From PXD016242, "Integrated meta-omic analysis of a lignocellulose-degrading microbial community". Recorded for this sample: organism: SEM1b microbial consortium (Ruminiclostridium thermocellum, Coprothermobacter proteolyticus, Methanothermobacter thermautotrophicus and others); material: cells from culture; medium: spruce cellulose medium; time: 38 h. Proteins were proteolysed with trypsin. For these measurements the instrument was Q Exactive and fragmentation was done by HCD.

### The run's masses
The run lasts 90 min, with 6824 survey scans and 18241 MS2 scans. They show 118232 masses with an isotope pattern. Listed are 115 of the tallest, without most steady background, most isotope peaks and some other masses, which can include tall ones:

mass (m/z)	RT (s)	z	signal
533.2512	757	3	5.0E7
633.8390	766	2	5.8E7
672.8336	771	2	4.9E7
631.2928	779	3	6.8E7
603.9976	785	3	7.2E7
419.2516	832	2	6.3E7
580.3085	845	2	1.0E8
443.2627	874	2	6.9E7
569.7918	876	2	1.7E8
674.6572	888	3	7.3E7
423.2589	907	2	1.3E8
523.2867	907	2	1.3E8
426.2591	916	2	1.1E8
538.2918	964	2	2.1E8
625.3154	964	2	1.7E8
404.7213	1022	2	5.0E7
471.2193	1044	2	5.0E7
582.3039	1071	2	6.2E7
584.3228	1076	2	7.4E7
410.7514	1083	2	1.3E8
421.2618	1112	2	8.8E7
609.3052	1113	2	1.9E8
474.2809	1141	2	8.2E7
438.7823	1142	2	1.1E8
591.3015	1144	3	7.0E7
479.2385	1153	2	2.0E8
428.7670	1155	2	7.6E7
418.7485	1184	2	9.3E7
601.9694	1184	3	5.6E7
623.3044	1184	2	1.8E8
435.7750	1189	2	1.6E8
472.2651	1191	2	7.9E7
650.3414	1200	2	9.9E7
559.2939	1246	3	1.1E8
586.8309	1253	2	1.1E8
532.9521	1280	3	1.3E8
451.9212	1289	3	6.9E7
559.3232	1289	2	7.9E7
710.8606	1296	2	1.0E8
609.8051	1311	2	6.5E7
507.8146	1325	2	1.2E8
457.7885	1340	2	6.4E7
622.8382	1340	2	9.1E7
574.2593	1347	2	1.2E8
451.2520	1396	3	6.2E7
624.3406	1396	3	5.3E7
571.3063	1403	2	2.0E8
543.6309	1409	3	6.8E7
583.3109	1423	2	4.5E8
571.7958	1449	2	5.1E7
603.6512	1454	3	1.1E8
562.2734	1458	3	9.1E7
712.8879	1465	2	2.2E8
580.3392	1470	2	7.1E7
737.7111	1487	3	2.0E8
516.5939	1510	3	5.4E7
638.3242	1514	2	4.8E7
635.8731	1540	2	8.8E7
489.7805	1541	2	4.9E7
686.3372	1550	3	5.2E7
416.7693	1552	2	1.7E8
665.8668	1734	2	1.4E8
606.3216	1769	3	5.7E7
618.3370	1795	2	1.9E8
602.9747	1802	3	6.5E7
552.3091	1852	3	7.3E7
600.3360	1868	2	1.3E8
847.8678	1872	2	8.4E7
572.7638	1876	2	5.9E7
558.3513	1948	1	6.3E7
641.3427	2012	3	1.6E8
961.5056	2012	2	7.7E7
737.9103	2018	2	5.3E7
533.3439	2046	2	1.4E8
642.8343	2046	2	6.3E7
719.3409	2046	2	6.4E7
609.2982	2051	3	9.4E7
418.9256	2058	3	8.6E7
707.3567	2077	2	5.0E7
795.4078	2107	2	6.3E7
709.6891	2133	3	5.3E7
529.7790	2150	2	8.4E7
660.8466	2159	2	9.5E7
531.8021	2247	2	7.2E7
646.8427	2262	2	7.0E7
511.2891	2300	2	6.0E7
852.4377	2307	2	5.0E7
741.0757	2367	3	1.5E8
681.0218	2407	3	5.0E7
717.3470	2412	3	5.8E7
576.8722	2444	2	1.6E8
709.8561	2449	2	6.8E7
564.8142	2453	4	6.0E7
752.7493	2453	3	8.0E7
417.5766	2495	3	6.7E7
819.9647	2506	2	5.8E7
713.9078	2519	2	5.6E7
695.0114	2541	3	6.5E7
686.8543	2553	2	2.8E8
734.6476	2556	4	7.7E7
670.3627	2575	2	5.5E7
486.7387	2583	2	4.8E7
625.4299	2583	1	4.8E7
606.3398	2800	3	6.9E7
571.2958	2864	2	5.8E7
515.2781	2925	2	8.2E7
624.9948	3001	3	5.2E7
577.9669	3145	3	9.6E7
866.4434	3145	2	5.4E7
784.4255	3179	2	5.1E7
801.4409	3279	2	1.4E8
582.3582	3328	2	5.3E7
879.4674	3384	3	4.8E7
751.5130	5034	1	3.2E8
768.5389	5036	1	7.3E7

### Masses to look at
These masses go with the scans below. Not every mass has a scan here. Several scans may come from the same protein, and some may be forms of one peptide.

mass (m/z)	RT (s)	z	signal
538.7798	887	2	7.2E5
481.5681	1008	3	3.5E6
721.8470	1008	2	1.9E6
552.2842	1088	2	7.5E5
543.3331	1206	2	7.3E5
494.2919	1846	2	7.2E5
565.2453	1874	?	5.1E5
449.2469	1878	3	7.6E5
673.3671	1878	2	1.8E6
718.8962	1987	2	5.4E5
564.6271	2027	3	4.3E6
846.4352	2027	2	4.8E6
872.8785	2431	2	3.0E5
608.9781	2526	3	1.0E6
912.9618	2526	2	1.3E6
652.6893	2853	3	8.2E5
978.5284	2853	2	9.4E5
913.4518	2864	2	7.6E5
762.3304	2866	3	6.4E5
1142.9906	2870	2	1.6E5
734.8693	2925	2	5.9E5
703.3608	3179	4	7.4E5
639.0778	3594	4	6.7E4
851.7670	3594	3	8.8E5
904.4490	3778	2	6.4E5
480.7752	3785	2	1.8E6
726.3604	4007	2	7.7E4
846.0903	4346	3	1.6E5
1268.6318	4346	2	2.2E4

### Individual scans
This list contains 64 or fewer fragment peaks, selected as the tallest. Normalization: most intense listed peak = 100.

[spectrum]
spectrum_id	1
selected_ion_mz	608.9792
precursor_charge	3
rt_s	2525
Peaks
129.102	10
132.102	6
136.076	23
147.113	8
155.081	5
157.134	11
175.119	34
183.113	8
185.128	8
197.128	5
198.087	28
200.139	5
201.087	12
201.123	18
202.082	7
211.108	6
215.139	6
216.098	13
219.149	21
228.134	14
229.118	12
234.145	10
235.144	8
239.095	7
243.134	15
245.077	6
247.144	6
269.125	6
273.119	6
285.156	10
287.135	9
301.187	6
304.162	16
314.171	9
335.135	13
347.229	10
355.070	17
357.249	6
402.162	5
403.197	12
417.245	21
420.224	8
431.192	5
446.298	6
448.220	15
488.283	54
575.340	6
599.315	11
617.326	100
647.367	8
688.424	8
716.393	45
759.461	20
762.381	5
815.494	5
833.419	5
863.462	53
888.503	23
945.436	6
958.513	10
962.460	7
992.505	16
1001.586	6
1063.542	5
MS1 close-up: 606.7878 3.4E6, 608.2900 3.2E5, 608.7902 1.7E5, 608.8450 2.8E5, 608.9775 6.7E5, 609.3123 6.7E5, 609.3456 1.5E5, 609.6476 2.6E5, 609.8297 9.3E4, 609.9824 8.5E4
Assignments: 175.12 y1 +R; 304.16 y2 +E; 417.25 y3 +I; 488.28 y4 +A; 617.33 y5 +E; 716.39 y6 +V; 863.46 y7 +F; 992.51 y8 +E; 1063.54 y9 +A; 228.13 b2 +LN; 285.16 b3 +G; 448.22 b4 +Y; 762.38 b7 +ISN; 833.42 b8 +A; 962.46 b9 +E; 287.14 y2-NH3; 599.32 y5-H2O; 211.11 b2-NH3; 431.19 b4-NH3; 945.44 b9-NH3; 200.14 a2; 420.22 a4; 157.13 int AI-CO; 183.11 int IS-H2O; 185.13 int AI; 201.09 int AE; 201.12 int IS; 202.08 int SN; 215.14 int IE-CO; 219.15 int FV-CO; 229.12 int VE; 243.13 int IE; 247.14 int FV; 273.12 int SNA; 314.17 int EAI; 335.14 int NGY; 402.16 int SNAE; 136.08 immonium Y
Call: LNGYISNAEFVEAIER [very high]

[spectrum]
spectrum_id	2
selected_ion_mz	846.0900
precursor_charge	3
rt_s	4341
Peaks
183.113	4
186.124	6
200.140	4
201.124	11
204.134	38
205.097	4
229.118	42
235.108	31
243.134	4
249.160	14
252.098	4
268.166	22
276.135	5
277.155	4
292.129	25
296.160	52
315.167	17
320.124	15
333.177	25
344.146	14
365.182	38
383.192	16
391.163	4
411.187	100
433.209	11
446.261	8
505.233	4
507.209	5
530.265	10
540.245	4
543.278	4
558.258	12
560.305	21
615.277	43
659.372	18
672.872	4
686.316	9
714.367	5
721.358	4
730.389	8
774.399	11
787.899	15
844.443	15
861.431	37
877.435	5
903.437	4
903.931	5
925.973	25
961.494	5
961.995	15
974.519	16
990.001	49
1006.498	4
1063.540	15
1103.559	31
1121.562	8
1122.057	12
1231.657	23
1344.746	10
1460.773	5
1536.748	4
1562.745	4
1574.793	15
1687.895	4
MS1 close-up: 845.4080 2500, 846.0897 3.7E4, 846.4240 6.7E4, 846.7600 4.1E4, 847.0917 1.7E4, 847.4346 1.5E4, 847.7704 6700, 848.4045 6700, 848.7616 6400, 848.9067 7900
Assignments: 204.13 y2 +GK; 333.18 y3 +E; 446.26 y4 +L; 560.31 y5 +N; 659.37 y6 +V; 774.40 y7 +D; 861.43 y8 +S; 974.52 y9 +I; 1103.56 y10 +E; 1231.66 y11 +K; 1344.75 y12 +L; 672.87 y12++; 730.39 y13++ +D; 1574.79 y14 +D; 787.90 y14++; 844.44 y15++ +I; 925.97 y16++ +Y; 961.49 y17++ +A; 990.00 y18++ +G; 1063.54 y19++ +F; 296.16 b3 +[Gln->pyro-Glu]-QAL; 411.19 b4 +D; 558.26 b5 +F; 615.28 b6 +G; 686.32 b7 +A; 1562.75 b14; 186.12 y2-H2O; 315.17 y3-H2O; 543.28 y5-NH3; 540.25 b5-H2O; 268.17 a3; 383.19 a4; 530.27 a5; 183.11 int IS-H2O; 201.12 int IS; 205.10 int FG; 229.12 int LD; 235.11 int AY; 243.13 int EI; 249.16 int YI-CO; 276.14 int FGA; 277.16 int YI; 292.13 int GAY; 320.12 int DFG; 344.15 int IDD; 391.16 int DFGA; 433.21 int LDFG; 507.21 int YIDD
Call: [Gln->pyro-Glu]-QALDFGAYIDDLKEISDVNLEGK [very high]

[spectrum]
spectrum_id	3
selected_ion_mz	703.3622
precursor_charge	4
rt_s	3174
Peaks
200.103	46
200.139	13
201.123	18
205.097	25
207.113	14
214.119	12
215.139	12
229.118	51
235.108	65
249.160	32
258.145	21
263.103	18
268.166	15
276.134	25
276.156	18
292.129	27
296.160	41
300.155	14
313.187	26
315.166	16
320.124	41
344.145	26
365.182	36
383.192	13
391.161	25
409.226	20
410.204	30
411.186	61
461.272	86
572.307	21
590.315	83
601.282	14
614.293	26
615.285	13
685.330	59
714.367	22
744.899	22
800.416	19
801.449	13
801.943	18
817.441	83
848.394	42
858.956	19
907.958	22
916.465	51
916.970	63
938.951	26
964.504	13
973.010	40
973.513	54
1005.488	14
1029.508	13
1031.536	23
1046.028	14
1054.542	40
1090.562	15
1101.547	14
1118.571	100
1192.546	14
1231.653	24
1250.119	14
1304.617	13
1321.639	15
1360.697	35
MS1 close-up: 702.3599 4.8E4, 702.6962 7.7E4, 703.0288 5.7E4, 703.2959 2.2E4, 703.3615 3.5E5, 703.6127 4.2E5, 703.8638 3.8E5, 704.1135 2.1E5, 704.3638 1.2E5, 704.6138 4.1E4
Assignments: 276.16 y2 +EK; 461.27 y4 +GK; 590.32 y5 +E; 817.44 y7 +NL; 409.23 y7++; 1031.54 y9 +DV; 1118.57 y10 +S; 1231.65 y11 +I; 1360.70 y12 +E; 744.90 y13++ +K; 801.45 y14++ +L; 858.96 y15++ +D; 916.47 y16++ +D; 973.01 y17++ +I; 1054.54 y18++ +Y; 200.10 b2 +QA; 313.19 b3 +L; 258.15 y2-H2O; 572.31 y5-H2O; 800.42 y7-NH3; 1101.55 y10-NH3; 907.96 y16-NH3++; 964.50 y17-NH3++; 1046.03 y18-NH3++; 296.16 b3-NH3; 410.20 b4-H2O; 411.19 b4-NH3; 614.29 b6-H2O; 685.33 b7-H2O; 848.39 b8-H2O; 1304.62 b12-H2O; 938.95 b17-H2O++; 201.12 int IS; 205.10 int FG; 207.11 int AY-CO; 214.12 int VN; 229.12 int LD; 235.11 int AY; 263.10 int DF; 276.13 int FGA; 292.13 int GAY; 300.16 int ALD; 315.17 int EGK; 320.12 int DFG; 344.15 int IDD; 391.16 int DFGA; 916.97 y16++ isotope; 973.51 y17++ isotope
Call: QALDFGAYIDDLKEISDVNLEGKEK [very high]

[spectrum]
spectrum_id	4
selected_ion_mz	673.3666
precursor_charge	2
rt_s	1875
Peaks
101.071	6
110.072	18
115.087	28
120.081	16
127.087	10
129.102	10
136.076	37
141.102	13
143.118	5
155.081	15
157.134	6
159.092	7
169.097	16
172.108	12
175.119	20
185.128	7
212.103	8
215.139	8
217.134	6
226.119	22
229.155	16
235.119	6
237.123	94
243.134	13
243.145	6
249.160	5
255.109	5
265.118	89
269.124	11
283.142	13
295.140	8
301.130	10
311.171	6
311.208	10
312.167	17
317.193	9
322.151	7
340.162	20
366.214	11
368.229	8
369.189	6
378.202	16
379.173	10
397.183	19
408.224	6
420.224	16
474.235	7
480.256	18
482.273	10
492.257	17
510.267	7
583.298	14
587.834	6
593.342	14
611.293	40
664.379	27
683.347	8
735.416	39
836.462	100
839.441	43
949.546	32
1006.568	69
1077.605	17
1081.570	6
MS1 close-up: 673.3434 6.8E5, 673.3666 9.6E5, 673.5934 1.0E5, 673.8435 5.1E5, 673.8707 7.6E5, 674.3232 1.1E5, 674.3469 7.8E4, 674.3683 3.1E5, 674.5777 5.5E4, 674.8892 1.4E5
Assignments: 175.12 y1 +R; 317.19 y3 +AA; 480.26 y4 +Y; 593.34 y5 +I; 664.38 y6 +A; 735.42 y7 +A; 836.46 y8 +T; 949.55 y9 +L; 1006.57 y10 +G; 1077.61 y11 +A; 587.83 y12++ +P; 269.12 b4; 340.16 b5 +A; 397.18 b6 +G; 510.27 b7 +L; 322.15 b5-H2O; 379.17 b6-H2O; 492.26 b7-H2O; 312.17 a5; 369.19 a6; 482.27 a7; 127.09 int GP-CO; 141.10 int PA-CO; 155.08 int GP; 157.13 int AI-CO; 169.10 int PA; 185.13 int AI; 212.10 int GGP; 215.14 int LT; 226.12 int GPA; 283.14 int GGPA; 136.08 immonium Y
Call: GGGPAGLTAAIYAAR [very high]

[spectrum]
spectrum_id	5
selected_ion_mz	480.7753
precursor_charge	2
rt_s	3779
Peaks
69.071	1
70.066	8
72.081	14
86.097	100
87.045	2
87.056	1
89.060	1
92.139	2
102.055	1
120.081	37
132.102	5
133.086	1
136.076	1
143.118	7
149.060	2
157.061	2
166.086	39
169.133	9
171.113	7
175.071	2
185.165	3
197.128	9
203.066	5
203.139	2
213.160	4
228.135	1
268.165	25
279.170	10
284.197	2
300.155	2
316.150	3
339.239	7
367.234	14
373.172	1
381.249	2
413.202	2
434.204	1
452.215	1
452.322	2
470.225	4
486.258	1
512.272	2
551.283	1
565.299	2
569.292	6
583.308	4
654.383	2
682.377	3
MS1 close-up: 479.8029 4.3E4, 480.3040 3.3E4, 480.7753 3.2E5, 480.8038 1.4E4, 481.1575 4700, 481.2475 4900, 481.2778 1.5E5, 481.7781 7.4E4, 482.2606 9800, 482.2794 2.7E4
Assignments: 166.09 y1 +F; 279.17 y2 +L; 203.07 b2 +SD; 316.15 b3 +I; 413.20 b4 +P; 512.27 b5 +V; 583.31 b6 +A; 682.38 b7 +V; 565.30 b6-H2O; 175.07 a2; 654.38 a7; 143.12 int VA-CO; 169.13 int PV-CO; 171.11 int VA; 185.17 int VL-CO; 197.13 int PV; 213.16 int VL; 268.17 int PVA; 284.20 int AVL; 367.23 int PVAV; 381.25 int IPVA; 70.07 immonium P; 72.08 immonium V; 86.10 immonium L/I; 120.08 immonium F
Call: SDIPVAVLF [very high]

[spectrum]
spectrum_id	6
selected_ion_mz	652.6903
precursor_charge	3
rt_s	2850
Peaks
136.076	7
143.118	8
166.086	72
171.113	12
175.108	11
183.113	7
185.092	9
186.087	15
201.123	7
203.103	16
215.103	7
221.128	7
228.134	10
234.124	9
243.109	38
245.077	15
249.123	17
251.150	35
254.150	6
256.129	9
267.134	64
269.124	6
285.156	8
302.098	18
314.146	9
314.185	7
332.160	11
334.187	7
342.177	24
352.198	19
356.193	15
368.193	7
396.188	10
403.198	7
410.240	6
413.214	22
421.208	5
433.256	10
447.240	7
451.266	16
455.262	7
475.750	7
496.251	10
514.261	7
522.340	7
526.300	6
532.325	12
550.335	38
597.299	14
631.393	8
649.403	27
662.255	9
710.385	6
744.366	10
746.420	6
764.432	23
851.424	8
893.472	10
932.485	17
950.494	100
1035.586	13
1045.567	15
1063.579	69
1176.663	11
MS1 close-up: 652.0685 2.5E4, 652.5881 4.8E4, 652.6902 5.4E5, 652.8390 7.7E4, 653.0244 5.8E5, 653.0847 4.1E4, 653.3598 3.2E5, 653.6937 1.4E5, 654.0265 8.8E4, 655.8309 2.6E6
Assignments: 166.09 y1 +F; 267.13 y2 +T; 251.15 b2 +LH; 352.20 b3 +T; 451.27 b4 +V; 550.34 b5 +V; 649.40 b6 +V; 764.43 b7 +D; 893.47 b8 +E; 447.24 b8++; 950.49 b9 +G; 475.75 b9++; 1063.58 b10 +L; 1176.66 b11 +I; 249.12 y2-H2O; 421.21 y4-H2O; 334.19 b3-H2O; 433.26 b4-H2O; 532.33 b5-H2O; 631.39 b6-H2O; 746.42 b7-H2O; 932.49 b9-H2O; 1045.57 b10-H2O; 522.34 a5; 1035.59 a10; 143.12 int GL-CO; 171.11 int GL; 175.11 int TT-CO; 183.11 int TV-H2O; 185.09 int TT-H2O; 186.09 int GQ; 201.12 int TV; 203.10 int TT; 215.10 int VD; 228.13 int QV; 243.11 int GGQ; 245.08 int DE; 285.16 int GQV; 302.10 int DEG; 342.18 int GGQV; 356.19 int IGGQ
Call: LHTVVVDEGLIGGQVATTF [very high]

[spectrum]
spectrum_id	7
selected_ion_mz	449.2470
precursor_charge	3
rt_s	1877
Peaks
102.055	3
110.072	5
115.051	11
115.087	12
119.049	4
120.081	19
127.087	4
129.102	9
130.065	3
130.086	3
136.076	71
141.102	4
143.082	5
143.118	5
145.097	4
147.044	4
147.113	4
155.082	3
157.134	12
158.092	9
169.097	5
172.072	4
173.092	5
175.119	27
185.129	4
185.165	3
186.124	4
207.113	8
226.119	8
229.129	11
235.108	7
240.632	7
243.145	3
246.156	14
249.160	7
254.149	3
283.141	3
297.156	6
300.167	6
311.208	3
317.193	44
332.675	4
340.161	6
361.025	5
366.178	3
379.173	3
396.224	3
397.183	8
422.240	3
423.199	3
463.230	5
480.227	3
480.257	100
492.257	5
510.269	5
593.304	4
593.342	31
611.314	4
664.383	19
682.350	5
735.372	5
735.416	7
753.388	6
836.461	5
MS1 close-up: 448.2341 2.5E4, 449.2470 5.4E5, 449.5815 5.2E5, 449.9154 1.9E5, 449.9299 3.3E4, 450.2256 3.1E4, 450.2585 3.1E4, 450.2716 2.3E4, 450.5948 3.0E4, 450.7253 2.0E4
Same neutral mass as scan 4, at another charge and at about the same time. Shared peaks include scan 4's b7, y1, y3, y4, y5, y6, y7 and y8.
Assignments: 175.12 y1 +R; 246.16 y2 +A; 317.19 y3 +A; 480.26 y4 +Y; 240.63 y4++; 593.34 y5 +I; 664.38 y6 +A; 735.42 y7 +A; 836.46 y8 +T; 115.05 b2 +GG; 172.07 b3 +G; 340.16 b5 +PA; 397.18 b6 +G; 510.27 b7 +L; 611.31 b8 +T; 682.35 b9 +A; 753.39 b10 +A; 158.09 y1-NH3; 229.13 y2-NH3; 300.17 y3-NH3; 463.23 y4-NH3; 379.17 b6-H2O; 492.26 b7-H2O; 593.30 b8-H2O; 735.37 b10-H2O; 115.09 int AA-CO; 127.09 int GP-CO; 141.10 int PA-CO; 143.08 int AA; 145.10 int TA-CO; 155.08 int GP; 157.13 int AI-CO; 169.10 int PA; 173.09 int TA; 185.13 int AI; 207.11 int YA-CO; 226.12 int GPA; 235.11 int YA; 283.14 int GGPA; 136.08 immonium Y
Call: GGGPAGLTAAIYAAR [very high]

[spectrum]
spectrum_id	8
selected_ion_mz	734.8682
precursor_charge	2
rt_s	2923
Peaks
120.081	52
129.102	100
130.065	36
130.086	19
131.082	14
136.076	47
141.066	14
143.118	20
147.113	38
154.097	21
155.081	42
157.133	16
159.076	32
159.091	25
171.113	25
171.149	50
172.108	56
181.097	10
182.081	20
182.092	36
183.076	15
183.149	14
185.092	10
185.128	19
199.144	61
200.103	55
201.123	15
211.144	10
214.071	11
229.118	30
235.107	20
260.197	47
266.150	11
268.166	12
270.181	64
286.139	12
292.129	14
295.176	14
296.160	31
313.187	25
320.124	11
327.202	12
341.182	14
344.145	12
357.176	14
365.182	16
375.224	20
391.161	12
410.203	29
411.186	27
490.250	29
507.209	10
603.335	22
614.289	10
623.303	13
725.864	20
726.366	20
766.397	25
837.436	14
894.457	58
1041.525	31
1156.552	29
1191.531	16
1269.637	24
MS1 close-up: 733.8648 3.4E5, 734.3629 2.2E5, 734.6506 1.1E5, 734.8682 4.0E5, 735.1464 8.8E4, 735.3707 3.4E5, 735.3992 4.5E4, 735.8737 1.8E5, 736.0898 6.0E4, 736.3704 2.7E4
Assignments: 147.11 y1 +K; 260.20 y2 +L; 375.22 y3 +D; 490.25 y4 +D; 603.34 y5 +I; 766.40 y6 +Y; 837.44 y7 +A; 894.46 y8 +G; 1041.53 y9 +F; 1156.55 y10 +D; 1269.64 y11 +L; 200.10 b2 +QA; 313.19 b3 +L; 129.10 y1-H2O; 130.09 y1-NH3; 182.09 b2-H2O; 183.08 b2-NH3; 295.18 b3-H2O; 296.16 b3-NH3; 410.20 b4-H2O; 411.19 b4-NH3; 614.29 b6-H2O; 1191.53 b11-H2O; 172.11 a2; 725.86 p-H2O++; 157.13 int AL-CO; 185.13 int AL; 201.12 int LD-CO; 229.12 int LD; 235.11 int AY; 292.13 int GAY; 320.12 int DFG; 344.15 int IDD; 391.16 int DFGA; 507.21 int YIDD; 120.08 immonium F; 136.08 immonium Y; 726.37 p-H2O++ isotope
Call: QALDFGAYIDDLK [high]

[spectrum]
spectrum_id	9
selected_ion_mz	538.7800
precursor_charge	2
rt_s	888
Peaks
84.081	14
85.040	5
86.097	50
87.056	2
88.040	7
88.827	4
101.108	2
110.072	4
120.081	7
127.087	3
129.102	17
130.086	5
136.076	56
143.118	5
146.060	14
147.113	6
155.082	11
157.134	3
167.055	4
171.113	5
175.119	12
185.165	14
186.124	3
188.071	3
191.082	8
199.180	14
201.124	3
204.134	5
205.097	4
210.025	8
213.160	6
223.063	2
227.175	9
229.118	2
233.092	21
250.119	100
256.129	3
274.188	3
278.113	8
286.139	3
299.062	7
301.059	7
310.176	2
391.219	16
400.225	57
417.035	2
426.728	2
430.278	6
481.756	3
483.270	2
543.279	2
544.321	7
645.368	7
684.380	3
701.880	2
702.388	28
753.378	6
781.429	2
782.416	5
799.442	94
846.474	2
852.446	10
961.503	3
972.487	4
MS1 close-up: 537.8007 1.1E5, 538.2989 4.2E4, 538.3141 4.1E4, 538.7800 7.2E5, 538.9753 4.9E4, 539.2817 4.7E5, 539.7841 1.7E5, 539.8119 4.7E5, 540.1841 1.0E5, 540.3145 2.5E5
Assignments: 175.12 y1 +R; 274.19 y2 +V; 430.28 y4 +GV; 544.32 y5 +N; 645.37 y6 +T; 702.39 y7 +G; 799.44 y8 +P; 400.23 y8++; 481.76 y9++ +Y; 278.11 b2 +NY; 684.38 y7-H2O; 781.43 y8-H2O; 782.42 y8-NH3; 391.22 y8-H2O++; 87.06 a1; 250.12 a2; 127.09 int PG-CO; 155.08 int PG; 256.13 int PGT; 136.08 immonium Y
Call: NYPGTNGVVR [very high]

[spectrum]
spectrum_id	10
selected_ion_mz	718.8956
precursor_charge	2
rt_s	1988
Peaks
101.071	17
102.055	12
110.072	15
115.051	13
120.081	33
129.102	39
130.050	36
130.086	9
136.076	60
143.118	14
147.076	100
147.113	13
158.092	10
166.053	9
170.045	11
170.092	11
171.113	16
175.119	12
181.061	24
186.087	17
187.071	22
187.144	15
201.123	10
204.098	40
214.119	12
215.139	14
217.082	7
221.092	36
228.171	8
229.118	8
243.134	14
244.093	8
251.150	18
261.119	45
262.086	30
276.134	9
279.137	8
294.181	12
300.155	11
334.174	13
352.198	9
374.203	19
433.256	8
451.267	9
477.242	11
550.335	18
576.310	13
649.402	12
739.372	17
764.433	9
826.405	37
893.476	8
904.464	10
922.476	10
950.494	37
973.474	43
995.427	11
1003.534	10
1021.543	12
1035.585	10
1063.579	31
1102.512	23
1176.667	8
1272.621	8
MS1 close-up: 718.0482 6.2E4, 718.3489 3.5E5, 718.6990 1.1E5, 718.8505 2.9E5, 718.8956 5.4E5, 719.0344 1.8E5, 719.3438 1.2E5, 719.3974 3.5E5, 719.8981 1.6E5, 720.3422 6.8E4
Against scan 6, this peptide measures about 519.27 Da lighter. Recurring here: scan 6's b4, b5, b6, b7, b8, b9, b10 and b11.
Assignments: 147.08 y1 +Q; 204.10 y2 +G; 261.12 y3 +G; 374.20 y4 +I; 251.15 b2 +LH; 352.20 b3 +T; 451.27 b4 +V; 550.34 b5 +V; 649.40 b6 +V; 764.43 b7 +D; 893.48 b8 +E; 950.49 b9 +G; 1063.58 b10 +L; 1176.67 b11 +I; 130.05 y1-NH3; 186.09 y2-H2O; 187.07 y2-NH3; 244.09 y3-NH3; 433.26 b4-H2O; 1035.59 a10; 300.16 int EGL; 101.07 immonium Q; 102.06 immonium E; 110.07 immonium H
Call: LHTVVVDEGLIGGQ [very high]

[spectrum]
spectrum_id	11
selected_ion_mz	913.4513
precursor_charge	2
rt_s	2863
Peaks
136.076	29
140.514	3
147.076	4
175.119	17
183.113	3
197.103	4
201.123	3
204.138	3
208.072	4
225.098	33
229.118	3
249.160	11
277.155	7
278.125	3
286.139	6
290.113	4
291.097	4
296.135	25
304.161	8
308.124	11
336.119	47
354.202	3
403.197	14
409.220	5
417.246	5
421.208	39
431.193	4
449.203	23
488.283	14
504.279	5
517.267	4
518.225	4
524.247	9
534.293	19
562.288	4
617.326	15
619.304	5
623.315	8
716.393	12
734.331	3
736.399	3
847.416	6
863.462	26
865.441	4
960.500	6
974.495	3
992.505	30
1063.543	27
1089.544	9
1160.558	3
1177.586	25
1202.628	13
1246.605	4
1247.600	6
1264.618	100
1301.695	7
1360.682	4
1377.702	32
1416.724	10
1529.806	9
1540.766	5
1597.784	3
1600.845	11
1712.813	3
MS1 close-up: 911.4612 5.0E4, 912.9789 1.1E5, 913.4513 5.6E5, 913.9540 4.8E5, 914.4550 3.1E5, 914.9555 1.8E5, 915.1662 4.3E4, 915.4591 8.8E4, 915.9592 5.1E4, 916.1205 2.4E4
Compared with scan 1, the neutral mass is about 0.97 Da heavier. The peaks in common include that scan's y2, y3, y4, y5, y6, y7, y8 and y9. Shifted by that mass: that scan's b4 to 449.20.
Assignments: 175.12 y1 +R; 304.16 y2 +E; 417.25 y3 +I; 488.28 y4 +A; 617.33 y5 +E; 716.39 y6 +V; 863.46 y7 +F; 992.51 y8 +E; 1063.54 y9 +A; 1177.59 y10 +N; 1264.62 y11 +S; 1377.70 y12 +I; 1540.77 y13 +Y; 1597.78 y14 +G; 1712.81 y15 +N[Deamidated]; 229.12 b2 +LN[Deamidated]; 286.14 b3 +G; 449.20 b4 +Y; 562.29 b5 +I; 974.50 y8-H2O; 1160.56 y10-NH3; 1246.61 y11-H2O; 1247.60 y11-NH3; 1360.68 y12-NH3; 431.19 b4-H2O; 201.12 a2; 421.21 a4; 534.29 a5; 249.16 int YI-CO; 277.16 int YI; 336.12 int N[Deamidated]GY; 136.08 immonium Y
Call: LN[Deamidated]GYISNAEFVEAIER [very high]

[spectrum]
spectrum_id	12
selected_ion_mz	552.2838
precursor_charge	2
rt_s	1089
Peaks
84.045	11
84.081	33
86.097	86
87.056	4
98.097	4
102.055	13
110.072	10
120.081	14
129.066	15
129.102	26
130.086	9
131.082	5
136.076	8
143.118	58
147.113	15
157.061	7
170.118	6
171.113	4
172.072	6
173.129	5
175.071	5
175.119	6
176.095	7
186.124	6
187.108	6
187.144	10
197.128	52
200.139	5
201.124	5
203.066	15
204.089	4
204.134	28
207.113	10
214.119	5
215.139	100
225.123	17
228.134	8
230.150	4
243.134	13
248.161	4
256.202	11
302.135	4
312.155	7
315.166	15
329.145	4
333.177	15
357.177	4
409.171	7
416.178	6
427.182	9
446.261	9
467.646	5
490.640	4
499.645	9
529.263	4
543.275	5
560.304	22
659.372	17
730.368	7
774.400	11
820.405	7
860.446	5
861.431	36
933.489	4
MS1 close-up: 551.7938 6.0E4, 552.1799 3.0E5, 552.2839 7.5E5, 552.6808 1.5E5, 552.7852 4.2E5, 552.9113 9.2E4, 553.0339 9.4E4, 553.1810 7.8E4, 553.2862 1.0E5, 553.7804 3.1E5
Relative to scan 2, this peptide measures about 1432.70 Da lighter. The peaks in common include that scan's y2, y3, y4, y5, y6, y7 and y8.
Assignments: 147.11 y1 +K; 204.13 y2 +G; 333.18 y3 +E; 446.26 y4 +L; 560.30 y5 +N; 659.37 y6 +V; 774.40 y7 +D; 861.43 y8 +S; 243.13 b2 +EI; 129.10 y1-H2O; 130.09 y1-NH3; 186.12 y2-H2O; 187.11 y2-NH3; 315.17 y3-H2O; 225.12 b2-H2O; 312.16 b3-H2O; 427.18 b4-H2O; 102.06 a1; 215.14 a2; 543.28 p-H2O++; 173.13 int IS-CO; 175.07 int SD-CO; 200.14 int NL-CO; 201.12 int IS; 203.07 int SD; 214.12 int VN; 228.13 int NL; 302.14 int SDV; 329.15 int DVN; 357.18 int NLE; 416.18 int SDVN; 84.05 immonium E-H2O; 84.08 immonium K-NH3; 86.10 immonium L/I; 87.06 immonium N
Call: EISDVNLEGK [very high]

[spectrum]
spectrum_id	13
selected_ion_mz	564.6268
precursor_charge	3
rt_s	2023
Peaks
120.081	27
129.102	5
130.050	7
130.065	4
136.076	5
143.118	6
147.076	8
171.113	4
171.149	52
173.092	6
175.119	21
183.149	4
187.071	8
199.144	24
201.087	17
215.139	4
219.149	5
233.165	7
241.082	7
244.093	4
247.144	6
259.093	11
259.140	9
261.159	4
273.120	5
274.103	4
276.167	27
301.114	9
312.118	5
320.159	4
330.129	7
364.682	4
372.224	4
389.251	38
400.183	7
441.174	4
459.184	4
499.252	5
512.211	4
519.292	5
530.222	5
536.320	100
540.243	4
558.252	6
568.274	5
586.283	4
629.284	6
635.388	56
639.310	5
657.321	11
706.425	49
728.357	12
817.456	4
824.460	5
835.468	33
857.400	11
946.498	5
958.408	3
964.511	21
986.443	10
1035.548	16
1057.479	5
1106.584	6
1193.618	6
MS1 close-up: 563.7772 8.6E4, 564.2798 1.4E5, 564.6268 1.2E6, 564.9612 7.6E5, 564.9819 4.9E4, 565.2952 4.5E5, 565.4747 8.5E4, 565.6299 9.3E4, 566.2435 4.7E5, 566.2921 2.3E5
Assignments: 175.12 y1 +R; 276.17 y2 +T; 389.25 y3 +L; 536.32 y4 +F; 635.39 y5 +V; 706.43 y6 +A; 835.47 y7 +E; 964.51 y8 +E; 1035.55 y9 +A; 1106.58 y10 +A; 1193.62 y11 +S; 199.14 b2 +VV; 499.25 b6; 586.28 b7 +S; 657.32 b8 +A; 728.36 b9 +A; 857.40 b10 +E; 986.44 b11 +E; 1057.48 b12 +A; 259.14 y2-NH3; 372.22 y3-NH3; 519.29 y4-NH3; 817.46 y7-H2O; 946.50 y8-H2O; 568.27 b7-H2O; 639.31 b8-H2O; 171.15 a2; 143.12 int AV-CO; 171.11 int AV; 173.09 int AE-CO; 187.07 int GE; 201.09 int AE; 215.14 int LT; 219.15 int VF-CO; 233.17 int FL-CO; 241.08 int EE-H2O; 244.09 int GGE; 247.14 int VF; 259.09 int EE; 261.16 int FL; 274.10 int GES; 301.11 int GGGE; 312.12 int AEE-H2O; 330.13 int AEE; 120.08 immonium F
Call: VVGGGESAAEEAVFLTR [very high]

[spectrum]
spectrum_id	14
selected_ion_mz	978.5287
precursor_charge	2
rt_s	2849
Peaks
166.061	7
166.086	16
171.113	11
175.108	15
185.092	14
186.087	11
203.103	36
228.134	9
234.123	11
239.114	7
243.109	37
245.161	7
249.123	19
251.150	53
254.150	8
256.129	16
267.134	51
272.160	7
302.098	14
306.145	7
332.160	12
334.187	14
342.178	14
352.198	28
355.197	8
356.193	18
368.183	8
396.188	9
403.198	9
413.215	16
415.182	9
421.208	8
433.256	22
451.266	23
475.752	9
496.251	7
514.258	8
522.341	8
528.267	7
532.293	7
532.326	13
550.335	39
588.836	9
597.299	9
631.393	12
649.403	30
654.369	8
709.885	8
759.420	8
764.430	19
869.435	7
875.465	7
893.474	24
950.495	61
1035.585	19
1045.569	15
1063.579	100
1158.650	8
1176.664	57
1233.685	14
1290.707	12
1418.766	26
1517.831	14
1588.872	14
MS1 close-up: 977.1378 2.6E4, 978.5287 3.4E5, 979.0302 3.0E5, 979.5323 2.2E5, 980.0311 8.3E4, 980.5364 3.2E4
The same neutral mass as scan 6, in a different charge state and at about the same time. Recurring here: scan 6's b7, b8, b9, b9++, b10, b11, y1 and y2.
Assignments: 166.09 y1 +F; 267.13 y2 +T; 368.18 y3 +T; 251.15 b2 +LH; 352.20 b3 +T; 451.27 b4 +V; 550.34 b5 +V; 649.40 b6 +V; 764.43 b7 +D; 893.47 b8 +E; 950.50 b9 +G; 475.75 b9++; 1063.58 b10 +L; 532.29 b10++; 1176.66 b11 +I; 588.84 b11++; 1233.69 b12 +G; 1290.71 b13 +G; 1418.77 b14 +Q; 709.89 b14++; 1517.83 b15 +V; 759.42 b15++; 1588.87 b16 +A; 249.12 y2-H2O; 421.21 y4-H2O; 334.19 b3-H2O; 433.26 b4-H2O; 532.33 b5-H2O; 631.39 b6-H2O; 875.47 b8-H2O; 1045.57 b10-H2O; 1158.65 b11-H2O; 522.34 a5; 1035.59 a10; 171.11 int GL; 175.11 int TT-CO; 185.09 int TT-H2O; 186.09 int GQ; 203.10 int TT; 228.13 int QV; 239.11 int HT; 243.11 int GGQ; 254.15 int VAT-H2O; 272.16 int VAT; 302.10 int DEG; 342.18 int GGQV; 356.19 int IGGQ; 415.18 int DEGL
Call: LHTVVVDEGLIGGQVATTF [very high]

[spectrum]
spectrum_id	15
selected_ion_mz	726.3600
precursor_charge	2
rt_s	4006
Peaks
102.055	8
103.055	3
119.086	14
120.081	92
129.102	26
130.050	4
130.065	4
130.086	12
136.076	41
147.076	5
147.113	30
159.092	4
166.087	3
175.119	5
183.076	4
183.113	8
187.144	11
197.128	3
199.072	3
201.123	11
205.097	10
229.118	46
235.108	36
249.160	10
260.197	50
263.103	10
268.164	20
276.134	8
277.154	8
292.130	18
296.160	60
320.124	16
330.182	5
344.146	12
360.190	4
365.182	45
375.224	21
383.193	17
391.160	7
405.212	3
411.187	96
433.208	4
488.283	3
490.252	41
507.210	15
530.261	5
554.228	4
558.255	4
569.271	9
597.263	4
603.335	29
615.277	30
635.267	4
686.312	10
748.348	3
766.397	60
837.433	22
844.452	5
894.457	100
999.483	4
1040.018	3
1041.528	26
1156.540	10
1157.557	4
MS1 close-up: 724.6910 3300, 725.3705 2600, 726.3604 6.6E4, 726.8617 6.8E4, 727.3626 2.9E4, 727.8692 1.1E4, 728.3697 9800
Compared with scan 8, the neutral mass is about 17.02 Da lighter. Recurring here: scan 8's y2, y3, y4, y5, y6, y7, y8 and y9.
Assignments: 147.11 y1 +K; 260.20 y2 +L; 375.22 y3 +D; 490.25 y4 +D; 603.34 y5 +I; 766.40 y6 +Y; 837.43 y7 +A; 894.46 y8 +G; 1041.53 y9 +F; 183.08 b2 +[Gln->pyro-Glu]-QA; 296.16 b3 +L; 411.19 b4 +D; 558.26 b5 +F; 615.28 b6 +G; 686.31 b7 +A; 129.10 y1-H2O; 130.09 y1-NH3; 597.26 b6-H2O; 268.16 a3; 383.19 a4; 530.26 a5; 201.12 int LD-CO; 205.10 int FG; 229.12 int LD; 235.11 int AY; 249.16 int YI-CO; 263.10 int DF; 276.13 int FGA; 277.15 int YI; 292.13 int GAY; 320.12 int DFG; 344.15 int IDD; 391.16 int DFGA; 405.21 int GAYI; 433.21 int LDFG; 507.21 int YIDD; 120.08 immonium F; 136.08 immonium Y
Call: [Gln->pyro-Glu]-QALDFGAYIDDLK [very high]

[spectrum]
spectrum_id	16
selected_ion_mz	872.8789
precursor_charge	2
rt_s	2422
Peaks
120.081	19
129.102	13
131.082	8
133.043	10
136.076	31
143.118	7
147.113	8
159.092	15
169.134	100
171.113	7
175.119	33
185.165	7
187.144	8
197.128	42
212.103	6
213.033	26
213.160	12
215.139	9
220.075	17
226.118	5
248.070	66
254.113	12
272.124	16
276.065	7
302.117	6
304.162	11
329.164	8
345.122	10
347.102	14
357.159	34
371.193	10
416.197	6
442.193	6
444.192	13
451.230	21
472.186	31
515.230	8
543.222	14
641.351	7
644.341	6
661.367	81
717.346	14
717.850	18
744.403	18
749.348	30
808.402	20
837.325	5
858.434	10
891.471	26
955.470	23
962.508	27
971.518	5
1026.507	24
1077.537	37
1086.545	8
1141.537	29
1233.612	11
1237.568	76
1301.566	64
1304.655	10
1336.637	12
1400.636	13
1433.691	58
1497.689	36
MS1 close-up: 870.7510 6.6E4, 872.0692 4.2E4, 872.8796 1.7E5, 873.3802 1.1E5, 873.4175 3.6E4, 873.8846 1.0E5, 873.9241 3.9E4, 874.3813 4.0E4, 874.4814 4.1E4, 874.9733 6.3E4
Assignments: 175.12 y1 +R; 304.16 y2 +E; 451.23 y3 +F; 661.37 y5 +PI; 808.40 y6 +M[Oxidation]; 955.47 y7 +F; 1026.51 y8 +A; 1141.54 y9 +D; 1301.57 y10 +C[Carbamidomethyl]; 1400.64 y11 +V; 1497.69 y12 +P; 749.35 y12++; 248.07 b2 +SC[Carbamidomethyl]; 345.12 b3 +P; 444.19 b4 +V; 644.34 y5-NH3; 744.40 y6-CH4SO; 891.47 y7-CH4SO; 962.51 y8-CH4SO; 1077.54 y9-CH4SO; 1237.57 y10-CH4SO; 1336.64 y11-CH4SO; 1433.69 y12-CH4SO; 717.35 y12-CH4SO++; 220.08 a2; 416.20 a4; 347.10 int C[Carbamidomethyl]DA; 357.16 int C[Carbamidomethyl]PV; 472.19 int PVC[Carbamidomethyl]D; 543.22 int PVC[Carbamidomethyl]DA; 120.08 immonium F; 133.04 immonium C(cam); 717.85 y12-CH4SO++ isotope
Call: SC[Carbamidomethyl]PVC[Carbamidomethyl]DAFM[Oxidation]PIFER [very high]

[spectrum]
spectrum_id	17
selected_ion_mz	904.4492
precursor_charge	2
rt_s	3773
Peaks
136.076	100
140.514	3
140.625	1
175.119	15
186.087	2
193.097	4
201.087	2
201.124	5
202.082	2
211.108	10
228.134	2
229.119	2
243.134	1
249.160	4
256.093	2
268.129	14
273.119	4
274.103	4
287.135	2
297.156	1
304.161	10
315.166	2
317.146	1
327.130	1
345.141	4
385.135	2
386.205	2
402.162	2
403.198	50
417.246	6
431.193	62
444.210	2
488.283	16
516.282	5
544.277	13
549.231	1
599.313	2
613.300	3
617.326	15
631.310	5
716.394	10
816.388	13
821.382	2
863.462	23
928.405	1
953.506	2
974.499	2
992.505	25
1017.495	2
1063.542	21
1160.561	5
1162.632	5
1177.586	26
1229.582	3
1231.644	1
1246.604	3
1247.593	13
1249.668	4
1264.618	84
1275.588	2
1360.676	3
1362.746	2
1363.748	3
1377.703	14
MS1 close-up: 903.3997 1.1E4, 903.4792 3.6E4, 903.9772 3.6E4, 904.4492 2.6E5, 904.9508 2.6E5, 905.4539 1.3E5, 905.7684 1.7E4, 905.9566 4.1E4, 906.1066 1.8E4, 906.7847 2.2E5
Against scan 1, this peptide measures about 17.03 Da lighter. Shared peaks include scan 1's y2, y3, y4, y5, y6, y7, y8 and y9. Shifted by that mass: that scan's b2 to 211.11, b3 to 268.13, b4 to 431.19, b8 to 816.39.
Assignments: 175.12 y1 +R; 304.16 y2 +E; 417.25 y3 +I; 488.28 y4 +A; 617.33 y5 +E; 716.39 y6 +V; 863.46 y7 +F; 992.51 y8 +E; 1063.54 y9 +A; 1177.59 y10 +N; 1264.62 y11 +S; 1377.70 y12 +I; 211.11 b2 +LN[Ammonia-loss]; 268.13 b3 +G; 431.19 b4 +Y; 544.28 b5 +I; 631.31 b6 +S; 816.39 b8 +NA; 287.14 y2-NH3; 599.31 y5-H2O; 974.50 y8-H2O; 1160.56 y10-NH3; 1246.60 y11-H2O; 1247.59 y11-NH3; 1360.68 y12-NH3; 193.10 b2-H2O; 613.30 b6-H2O; 928.41 b9-NH3; 403.20 a4; 516.28 a5; 186.09 int NA; 201.09 int AE; 201.12 int IS; 202.08 int SN; 229.12 int VE; 243.13 int IE; 273.12 int SNA; 297.16 int ISN-H2O; 315.17 int ISN; 386.21 int ISNA; 402.16 int SNAE; 136.08 immonium Y
Call: LN[Ammonia-loss]GYISNAEFVEAIER [moderate]

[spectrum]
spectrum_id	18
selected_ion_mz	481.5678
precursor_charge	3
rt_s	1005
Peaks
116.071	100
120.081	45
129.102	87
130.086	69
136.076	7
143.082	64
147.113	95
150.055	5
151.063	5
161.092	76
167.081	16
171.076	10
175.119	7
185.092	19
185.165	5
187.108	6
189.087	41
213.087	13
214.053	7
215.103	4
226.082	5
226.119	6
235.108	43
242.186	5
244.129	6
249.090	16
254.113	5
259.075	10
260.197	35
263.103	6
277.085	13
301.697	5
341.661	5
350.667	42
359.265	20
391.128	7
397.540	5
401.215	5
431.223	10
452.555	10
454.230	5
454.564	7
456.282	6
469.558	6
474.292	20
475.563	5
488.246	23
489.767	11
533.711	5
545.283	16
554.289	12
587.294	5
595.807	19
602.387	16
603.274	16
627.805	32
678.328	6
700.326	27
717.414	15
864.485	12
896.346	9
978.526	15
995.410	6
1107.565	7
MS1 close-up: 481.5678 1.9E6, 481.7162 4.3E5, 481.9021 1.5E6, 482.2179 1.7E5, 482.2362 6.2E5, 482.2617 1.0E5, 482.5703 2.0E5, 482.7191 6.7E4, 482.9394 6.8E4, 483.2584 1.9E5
Assignments: 147.11 y1 +K; 260.20 y2 +L; 359.27 y3 +V; 474.29 y4 +D; 602.39 y5 +K; 301.70 y5++; 717.41 y6 +D; 864.49 y7 +F; 978.53 y8 +N; 489.77 y8++; 1107.57 y9 +E; 554.29 y9++; 627.81 y10++ +M[Oxidation]; 678.33 y11++ +T; 452.56 y11+++; 189.09 b2 +ST; 129.10 y1-H2O; 130.09 y1-NH3; 242.19 y2-H2O; 456.28 y4-H2O; 545.28 y9-H2O++; 595.81 y10-CH4SO++; 171.08 b2-H2O; 533.71 b9-H2O++; 161.09 a2; 475.56 p-H2O+++; 187.11 int DV-CO; 215.10 int DV; 235.11 int FD-CO; 244.13 int DK; 249.09 int TM[Oxidation]; 259.08 int M[Oxidation]E-H2O; 263.10 int FD; 277.09 int M[Oxidation]E; 391.13 int M[Oxidation]EN; 120.08 immonium F
Call: STM[Oxidation]ENFDKDVLK [very high]

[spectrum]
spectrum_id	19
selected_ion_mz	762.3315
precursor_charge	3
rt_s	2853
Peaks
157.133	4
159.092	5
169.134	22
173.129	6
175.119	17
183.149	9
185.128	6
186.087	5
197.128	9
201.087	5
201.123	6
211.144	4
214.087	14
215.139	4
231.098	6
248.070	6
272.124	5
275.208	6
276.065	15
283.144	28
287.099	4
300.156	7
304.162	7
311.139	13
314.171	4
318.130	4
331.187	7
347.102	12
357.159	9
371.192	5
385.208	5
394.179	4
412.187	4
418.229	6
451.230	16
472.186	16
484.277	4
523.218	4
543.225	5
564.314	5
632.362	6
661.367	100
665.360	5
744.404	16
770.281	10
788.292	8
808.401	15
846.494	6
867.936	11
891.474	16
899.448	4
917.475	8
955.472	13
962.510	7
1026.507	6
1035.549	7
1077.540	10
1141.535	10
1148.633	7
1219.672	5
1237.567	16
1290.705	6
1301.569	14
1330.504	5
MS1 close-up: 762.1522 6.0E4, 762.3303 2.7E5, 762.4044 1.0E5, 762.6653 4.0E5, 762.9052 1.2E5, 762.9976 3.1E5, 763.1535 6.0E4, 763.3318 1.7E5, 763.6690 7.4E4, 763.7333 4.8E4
Relative to scan 16, the neutral mass is about 540.23 Da heavier. Recurring here: that scan's y2, y3, y5, y6, y7, y8, y9 and y10. Moved by the same mass: scan 16's b2 to 788.29 (b6 here).
Assignments: 175.12 y1 +R; 304.16 y2 +E; 451.23 y3 +F; 564.31 y4 +I; 661.37 y5 +P; 331.19 y5++; 808.40 y6 +M[Oxidation]; 955.47 y7 +F; 1026.51 y8 +A; 1141.54 y9 +D; 1301.57 y10 +C[Carbamidomethyl]; 311.14 b2 +FY; 412.19 b3 +T; 788.29 b6 +ESC[Carbamidomethyl]; 1330.50 b11; 744.40 y6-CH4SO; 891.47 y7-CH4SO; 962.51 y8-CH4SO; 1077.54 y9-CH4SO; 1237.57 y10-CH4SO; 394.18 b3-H2O; 523.22 b4-H2O; 770.28 b6-H2O; 283.14 a2; 169.13 int PV-CO; 183.15 int PI-CO; 197.13 int PV; 211.14 int PI; 231.10 int TE; 248.07 int SC[Carbamidomethyl]; 276.07 int C[Carbamidomethyl]D; 318.13 int TES; 347.10 int C[Carbamidomethyl]DA; 357.16 int C[Carbamidomethyl]PV; 472.19 int PVC[Carbamidomethyl]D; 543.23 int PVC[Carbamidomethyl]DA
Call: FYTESC[Carbamidomethyl]PVC[Carbamidomethyl]DAFM[Oxidation]PIFER [very high]

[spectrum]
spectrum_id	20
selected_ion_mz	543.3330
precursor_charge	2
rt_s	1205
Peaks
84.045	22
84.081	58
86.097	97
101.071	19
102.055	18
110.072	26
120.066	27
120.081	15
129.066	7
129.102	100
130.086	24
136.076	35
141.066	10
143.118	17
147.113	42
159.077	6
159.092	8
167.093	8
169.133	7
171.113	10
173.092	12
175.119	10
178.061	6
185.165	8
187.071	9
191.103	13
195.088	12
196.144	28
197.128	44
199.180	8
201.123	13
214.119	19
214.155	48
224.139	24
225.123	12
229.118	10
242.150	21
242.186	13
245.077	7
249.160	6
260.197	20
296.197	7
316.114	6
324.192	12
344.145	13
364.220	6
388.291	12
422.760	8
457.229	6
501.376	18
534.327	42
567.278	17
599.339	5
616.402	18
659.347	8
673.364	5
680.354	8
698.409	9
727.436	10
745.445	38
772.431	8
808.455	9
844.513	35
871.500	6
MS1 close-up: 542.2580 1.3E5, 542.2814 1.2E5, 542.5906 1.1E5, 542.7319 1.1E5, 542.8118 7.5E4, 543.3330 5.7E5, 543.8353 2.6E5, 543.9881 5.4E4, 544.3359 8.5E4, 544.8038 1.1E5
Assignments: 147.11 y1 +K; 260.20 y2 +I; 388.29 y3 +K; 501.38 y4 +L; 616.40 y5 +D; 745.45 y6 +E; 844.51 y7 +V; 422.76 y7++; 242.15 b2 +QL; 129.10 y1-H2O; 130.09 y1-NH3; 242.19 y2-H2O; 727.44 y6-H2O; 364.22 y6-H2O++; 224.14 b2-H2O; 225.12 b2-NH3; 324.19 b3-NH3; 567.28 b5-H2O; 808.46 b7-H2O; 101.07 a1; 214.16 a2; 534.33 p-H2O++; 201.12 int VE-CO; 229.12 int VE; 245.08 int ED; 344.15 int VED; 457.23 int LVED; 84.05 immonium E-H2O; 84.08 immonium K-NH3; 86.10 immonium L/I; 102.06 immonium E
Call: QLVEDLKIK [very high]

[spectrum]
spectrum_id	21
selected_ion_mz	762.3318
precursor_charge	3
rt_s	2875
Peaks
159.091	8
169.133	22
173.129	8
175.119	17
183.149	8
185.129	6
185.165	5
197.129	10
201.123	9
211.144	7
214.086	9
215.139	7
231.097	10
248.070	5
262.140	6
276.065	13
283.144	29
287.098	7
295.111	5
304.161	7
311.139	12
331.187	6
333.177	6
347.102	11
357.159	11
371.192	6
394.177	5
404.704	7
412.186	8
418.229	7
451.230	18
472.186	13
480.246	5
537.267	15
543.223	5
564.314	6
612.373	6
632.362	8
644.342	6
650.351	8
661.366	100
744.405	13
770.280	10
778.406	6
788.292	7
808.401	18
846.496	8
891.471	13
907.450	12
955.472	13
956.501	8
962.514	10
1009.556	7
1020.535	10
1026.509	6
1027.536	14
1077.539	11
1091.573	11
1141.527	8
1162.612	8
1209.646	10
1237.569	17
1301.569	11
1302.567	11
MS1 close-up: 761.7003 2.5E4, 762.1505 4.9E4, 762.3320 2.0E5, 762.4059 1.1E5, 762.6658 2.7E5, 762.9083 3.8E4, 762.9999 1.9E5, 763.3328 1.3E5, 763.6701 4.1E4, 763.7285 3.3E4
The same precursor as scan 19 and at about the same time. The peaks in common include scan 19's y4, y5, y5++, y6, y7, y8, y9 and y10.
Assignments: 175.12 y1 +R; 304.16 y2 +E; 451.23 y3 +F; 564.31 y4 +I; 661.37 y5 +P; 331.19 y5++; 808.40 y6 +M[Oxidation]; 404.70 y6++; 955.47 y7 +F; 1026.51 y8 +A; 1141.53 y9 +D; 1301.57 y10 +C[Carbamidomethyl]; 311.14 b2 +FY; 412.19 b3 +T; 788.29 b6 +ESC[Carbamidomethyl]; 644.34 y5-NH3; 744.41 y6-CH4SO; 891.47 y7-CH4SO; 962.51 y8-CH4SO; 1077.54 y9-CH4SO; 1237.57 y10-CH4SO; 394.18 b3-H2O; 770.28 b6-H2O; 283.14 a2; 169.13 int PV-CO; 183.15 int PI-CO; 197.13 int PV; 211.14 int PI; 231.10 int TE; 248.07 int SC[Carbamidomethyl]; 276.07 int C[Carbamidomethyl]D; 295.11 int FM[Oxidation]; 347.10 int C[Carbamidomethyl]DA; 357.16 int C[Carbamidomethyl]PV; 472.19 int PVC[Carbamidomethyl]D; 543.22 int PVC[Carbamidomethyl]DA; 1302.57 y10 isotope
Call: FYTESC[Carbamidomethyl]PVC[Carbamidomethyl]DAFM[Oxidation]PIFER [very high]

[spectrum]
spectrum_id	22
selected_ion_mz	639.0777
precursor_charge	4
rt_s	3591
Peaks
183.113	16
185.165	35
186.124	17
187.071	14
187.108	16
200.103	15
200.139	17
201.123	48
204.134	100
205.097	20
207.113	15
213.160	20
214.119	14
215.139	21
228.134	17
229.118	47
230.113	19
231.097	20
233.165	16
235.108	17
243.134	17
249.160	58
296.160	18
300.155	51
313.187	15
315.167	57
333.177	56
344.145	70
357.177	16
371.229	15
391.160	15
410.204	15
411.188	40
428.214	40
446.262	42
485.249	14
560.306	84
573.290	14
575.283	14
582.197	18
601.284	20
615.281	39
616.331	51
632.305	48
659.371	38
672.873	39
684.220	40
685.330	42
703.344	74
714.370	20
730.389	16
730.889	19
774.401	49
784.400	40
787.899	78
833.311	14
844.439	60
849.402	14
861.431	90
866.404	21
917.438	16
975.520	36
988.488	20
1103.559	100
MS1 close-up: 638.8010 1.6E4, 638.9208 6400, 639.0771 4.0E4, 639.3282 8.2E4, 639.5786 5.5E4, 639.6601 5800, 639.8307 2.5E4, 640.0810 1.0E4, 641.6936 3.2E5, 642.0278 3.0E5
Against scan 2, the neutral mass is about 17.03 Da heavier. The peaks in common include scan 2's y6, y7, y8, y10, y12++, y13++, y14++ and y15++. Moved by the same mass: scan 2's b3 to 313.19, b4 to 428.21, b5 to 575.28, b6 to 632.31, b7 to 703.34.
Assignments: 204.13 y2 +GK; 333.18 y3 +E; 446.26 y4 +L; 560.31 y5 +N; 659.37 y6 +V; 774.40 y7 +D; 861.43 y8 +S; 1103.56 y10 +EI; 616.33 y11++ +K; 672.87 y12++ +L; 730.39 y13++ +D; 787.90 y14++ +D; 844.44 y15++ +I; 200.10 b2 +QA; 313.19 b3 +L; 428.21 b4 +D; 575.28 b5 +F; 632.31 b6 +G; 703.34 b7 +A; 866.40 b8 +Y; 186.12 y2-H2O; 187.11 y2-NH3; 315.17 y3-H2O; 296.16 b3-NH3; 410.20 b4-H2O; 411.19 b4-NH3; 615.28 b6-NH3; 685.33 b7-H2O; 988.49 b18-H2O++; 183.11 int IS-H2O; 187.07 int EG; 200.14 int NL-CO; 201.12 int IS; 205.10 int FG; 207.11 int AY-CO; 214.12 int VN; 215.14 int EI-CO; 228.13 int NL; 229.12 int LD; 235.11 int AY; 243.13 int EI; 300.16 int ALD; 344.15 int IDD; 357.18 int NLE; 371.23 int LKE; 391.16 int DFGA; 730.89 y13++ isotope
Call: QALDFGAYIDDLKEISDVNLEGK [very high]

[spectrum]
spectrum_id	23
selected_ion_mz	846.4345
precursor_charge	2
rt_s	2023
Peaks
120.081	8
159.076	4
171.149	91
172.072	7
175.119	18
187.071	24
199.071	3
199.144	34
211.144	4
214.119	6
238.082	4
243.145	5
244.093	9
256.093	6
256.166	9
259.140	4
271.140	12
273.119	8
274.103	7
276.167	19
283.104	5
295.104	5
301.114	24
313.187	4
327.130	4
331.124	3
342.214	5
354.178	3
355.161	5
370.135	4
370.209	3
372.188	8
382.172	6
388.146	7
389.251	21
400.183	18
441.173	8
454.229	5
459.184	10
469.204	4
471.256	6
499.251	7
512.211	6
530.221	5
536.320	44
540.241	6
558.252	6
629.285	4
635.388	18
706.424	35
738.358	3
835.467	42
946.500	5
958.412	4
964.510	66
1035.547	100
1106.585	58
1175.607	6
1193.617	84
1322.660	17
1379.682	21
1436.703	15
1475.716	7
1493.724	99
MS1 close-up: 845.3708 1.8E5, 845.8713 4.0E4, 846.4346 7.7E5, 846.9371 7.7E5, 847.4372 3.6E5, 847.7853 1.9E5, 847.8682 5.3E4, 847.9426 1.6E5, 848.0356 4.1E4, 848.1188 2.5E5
The same neutral mass as scan 13, in a different charge state and at about the same time. The peaks in common include that scan's y4, y5, y6, y7, y8, y9, y10 and y11.
Assignments: 175.12 y1 +R; 276.17 y2 +T; 389.25 y3 +L; 536.32 y4 +F; 635.39 y5 +V; 706.42 y6 +A; 835.47 y7 +E; 964.51 y8 +E; 1035.55 y9 +A; 1106.59 y10 +A; 1193.62 y11 +S; 1322.66 y12 +E; 1379.68 y13 +G; 1436.70 y14 +G; 1493.72 y15 +G; 199.14 b2 +VV; 256.17 b3 +G; 313.19 b4 +G; 370.21 b5 +G; 499.25 b6 +E; 259.14 y2-NH3; 946.50 y8-H2O; 1175.61 y11-H2O; 1475.72 y15-H2O; 738.36 y15-H2O++; 171.15 a2; 342.21 a5; 471.26 a6; 159.08 int SA; 172.07 int GGG; 187.07 int GE; 214.12 int VGG; 244.09 int GGE; 256.09 int GES-H2O; 271.14 int VGGG; 274.10 int GES; 301.11 int GGGE; 331.12 int GGES; 120.08 immonium F
Call: VVGGGESAAEEAVFLTR [very high]

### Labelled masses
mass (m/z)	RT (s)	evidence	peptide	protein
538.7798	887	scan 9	NYPGTNGVVR	Thioredoxin reductase (A3DGT5)
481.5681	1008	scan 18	STM[Oxidation]ENFDKDVLK	Thioredoxin reductase (A3DGT5)
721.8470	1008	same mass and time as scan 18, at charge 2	STM[Oxidation]ENFDKDVLK	Thioredoxin reductase (A3DGT5)
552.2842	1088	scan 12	EISDVNLEGK	Thioredoxin reductase (A3DGT5)
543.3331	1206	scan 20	QLVEDLKIK	Thioredoxin reductase (A3DGT5)
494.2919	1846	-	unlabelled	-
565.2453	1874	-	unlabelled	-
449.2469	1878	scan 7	GGGPAGLTAAIYAAR	Thioredoxin reductase (A3DGT5)
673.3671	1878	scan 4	GGGPAGLTAAIYAAR	Thioredoxin reductase (A3DGT5)
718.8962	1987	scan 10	LHTVVVDEGLIGGQ	Thioredoxin reductase (A3DGT5)
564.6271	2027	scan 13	VVGGGESAAEEAVFLTR	Thioredoxin reductase (A3DGT5)
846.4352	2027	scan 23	VVGGGESAAEEAVFLTR	Thioredoxin reductase (A3DGT5)
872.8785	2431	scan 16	SC[Carbamidomethyl]PVC[Carbamidomethyl]DAFM[Oxidation]PIFER	Thioredoxin reductase (A3DGT5)
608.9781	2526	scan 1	LNGYISNAEFVEAIER	Thioredoxin reductase (A3DGT5)
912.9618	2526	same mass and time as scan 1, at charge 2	LNGYISNAEFVEAIER	Thioredoxin reductase (A3DGT5)
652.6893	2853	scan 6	LHTVVVDEGLIGGQVATTF	Thioredoxin reductase (A3DGT5)
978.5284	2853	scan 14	LHTVVVDEGLIGGQVATTF	Thioredoxin reductase (A3DGT5)
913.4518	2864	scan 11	LN[Deamidated]GYISNAEFVEAIER	Thioredoxin reductase (A3DGT5)
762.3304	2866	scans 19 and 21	FYTESC[Carbamidomethyl]PVC[Carbamidomethyl]DAFM[Oxidation]PIFER	Thioredoxin reductase (A3DGT5)
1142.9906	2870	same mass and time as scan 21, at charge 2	FYTESC[Carbamidomethyl]PVC[Carbamidomethyl]DAFM[Oxidation]PIFER	Thioredoxin reductase (A3DGT5)
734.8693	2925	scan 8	QALDFGAYIDDLK	Thioredoxin reductase (A3DGT5)
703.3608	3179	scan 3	QALDFGAYIDDLKEISDVNLEGKEK	Thioredoxin reductase (A3DGT5)
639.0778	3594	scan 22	QALDFGAYIDDLKEISDVNLEGK	Thioredoxin reductase (A3DGT5)
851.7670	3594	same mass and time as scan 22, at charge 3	QALDFGAYIDDLKEISDVNLEGK	Thioredoxin reductase (A3DGT5)
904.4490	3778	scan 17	LN[Ammonia-loss]GYISNAEFVEAIER (uncertain)	Thioredoxin reductase (A3DGT5), if the peptide is right
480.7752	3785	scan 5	SDIPVAVLF	Thioredoxin reductase (A3DGT5)
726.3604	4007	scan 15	[Gln->pyro-Glu]-QALDFGAYIDDLK	Thioredoxin reductase (A3DGT5)
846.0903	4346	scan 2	[Gln->pyro-Glu]-QALDFGAYIDDLKEISDVNLEGK	Thioredoxin reductase (A3DGT5)
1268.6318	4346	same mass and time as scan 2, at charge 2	[Gln->pyro-Glu]-QALDFGAYIDDLKEISDVNLEGK	Thioredoxin reductase (A3DGT5)

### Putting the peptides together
- Scans 1, 2, 3, 4, 5, 6, 7, 8, 9, 10, 11, 12, 13, 14, 15, 16, 18, 19, 20, 21, 22 and 23: 15 peptides of Thioredoxin reductase (Cthe_1946, A3DGT5, Acetivibrio thermocellus). These scans cover residues 8-45, 66-74, 92-107, 129-143, 146-164, 168-177, 188-212 and 268-284 of its 427 residues. Scan 17 may belong here too.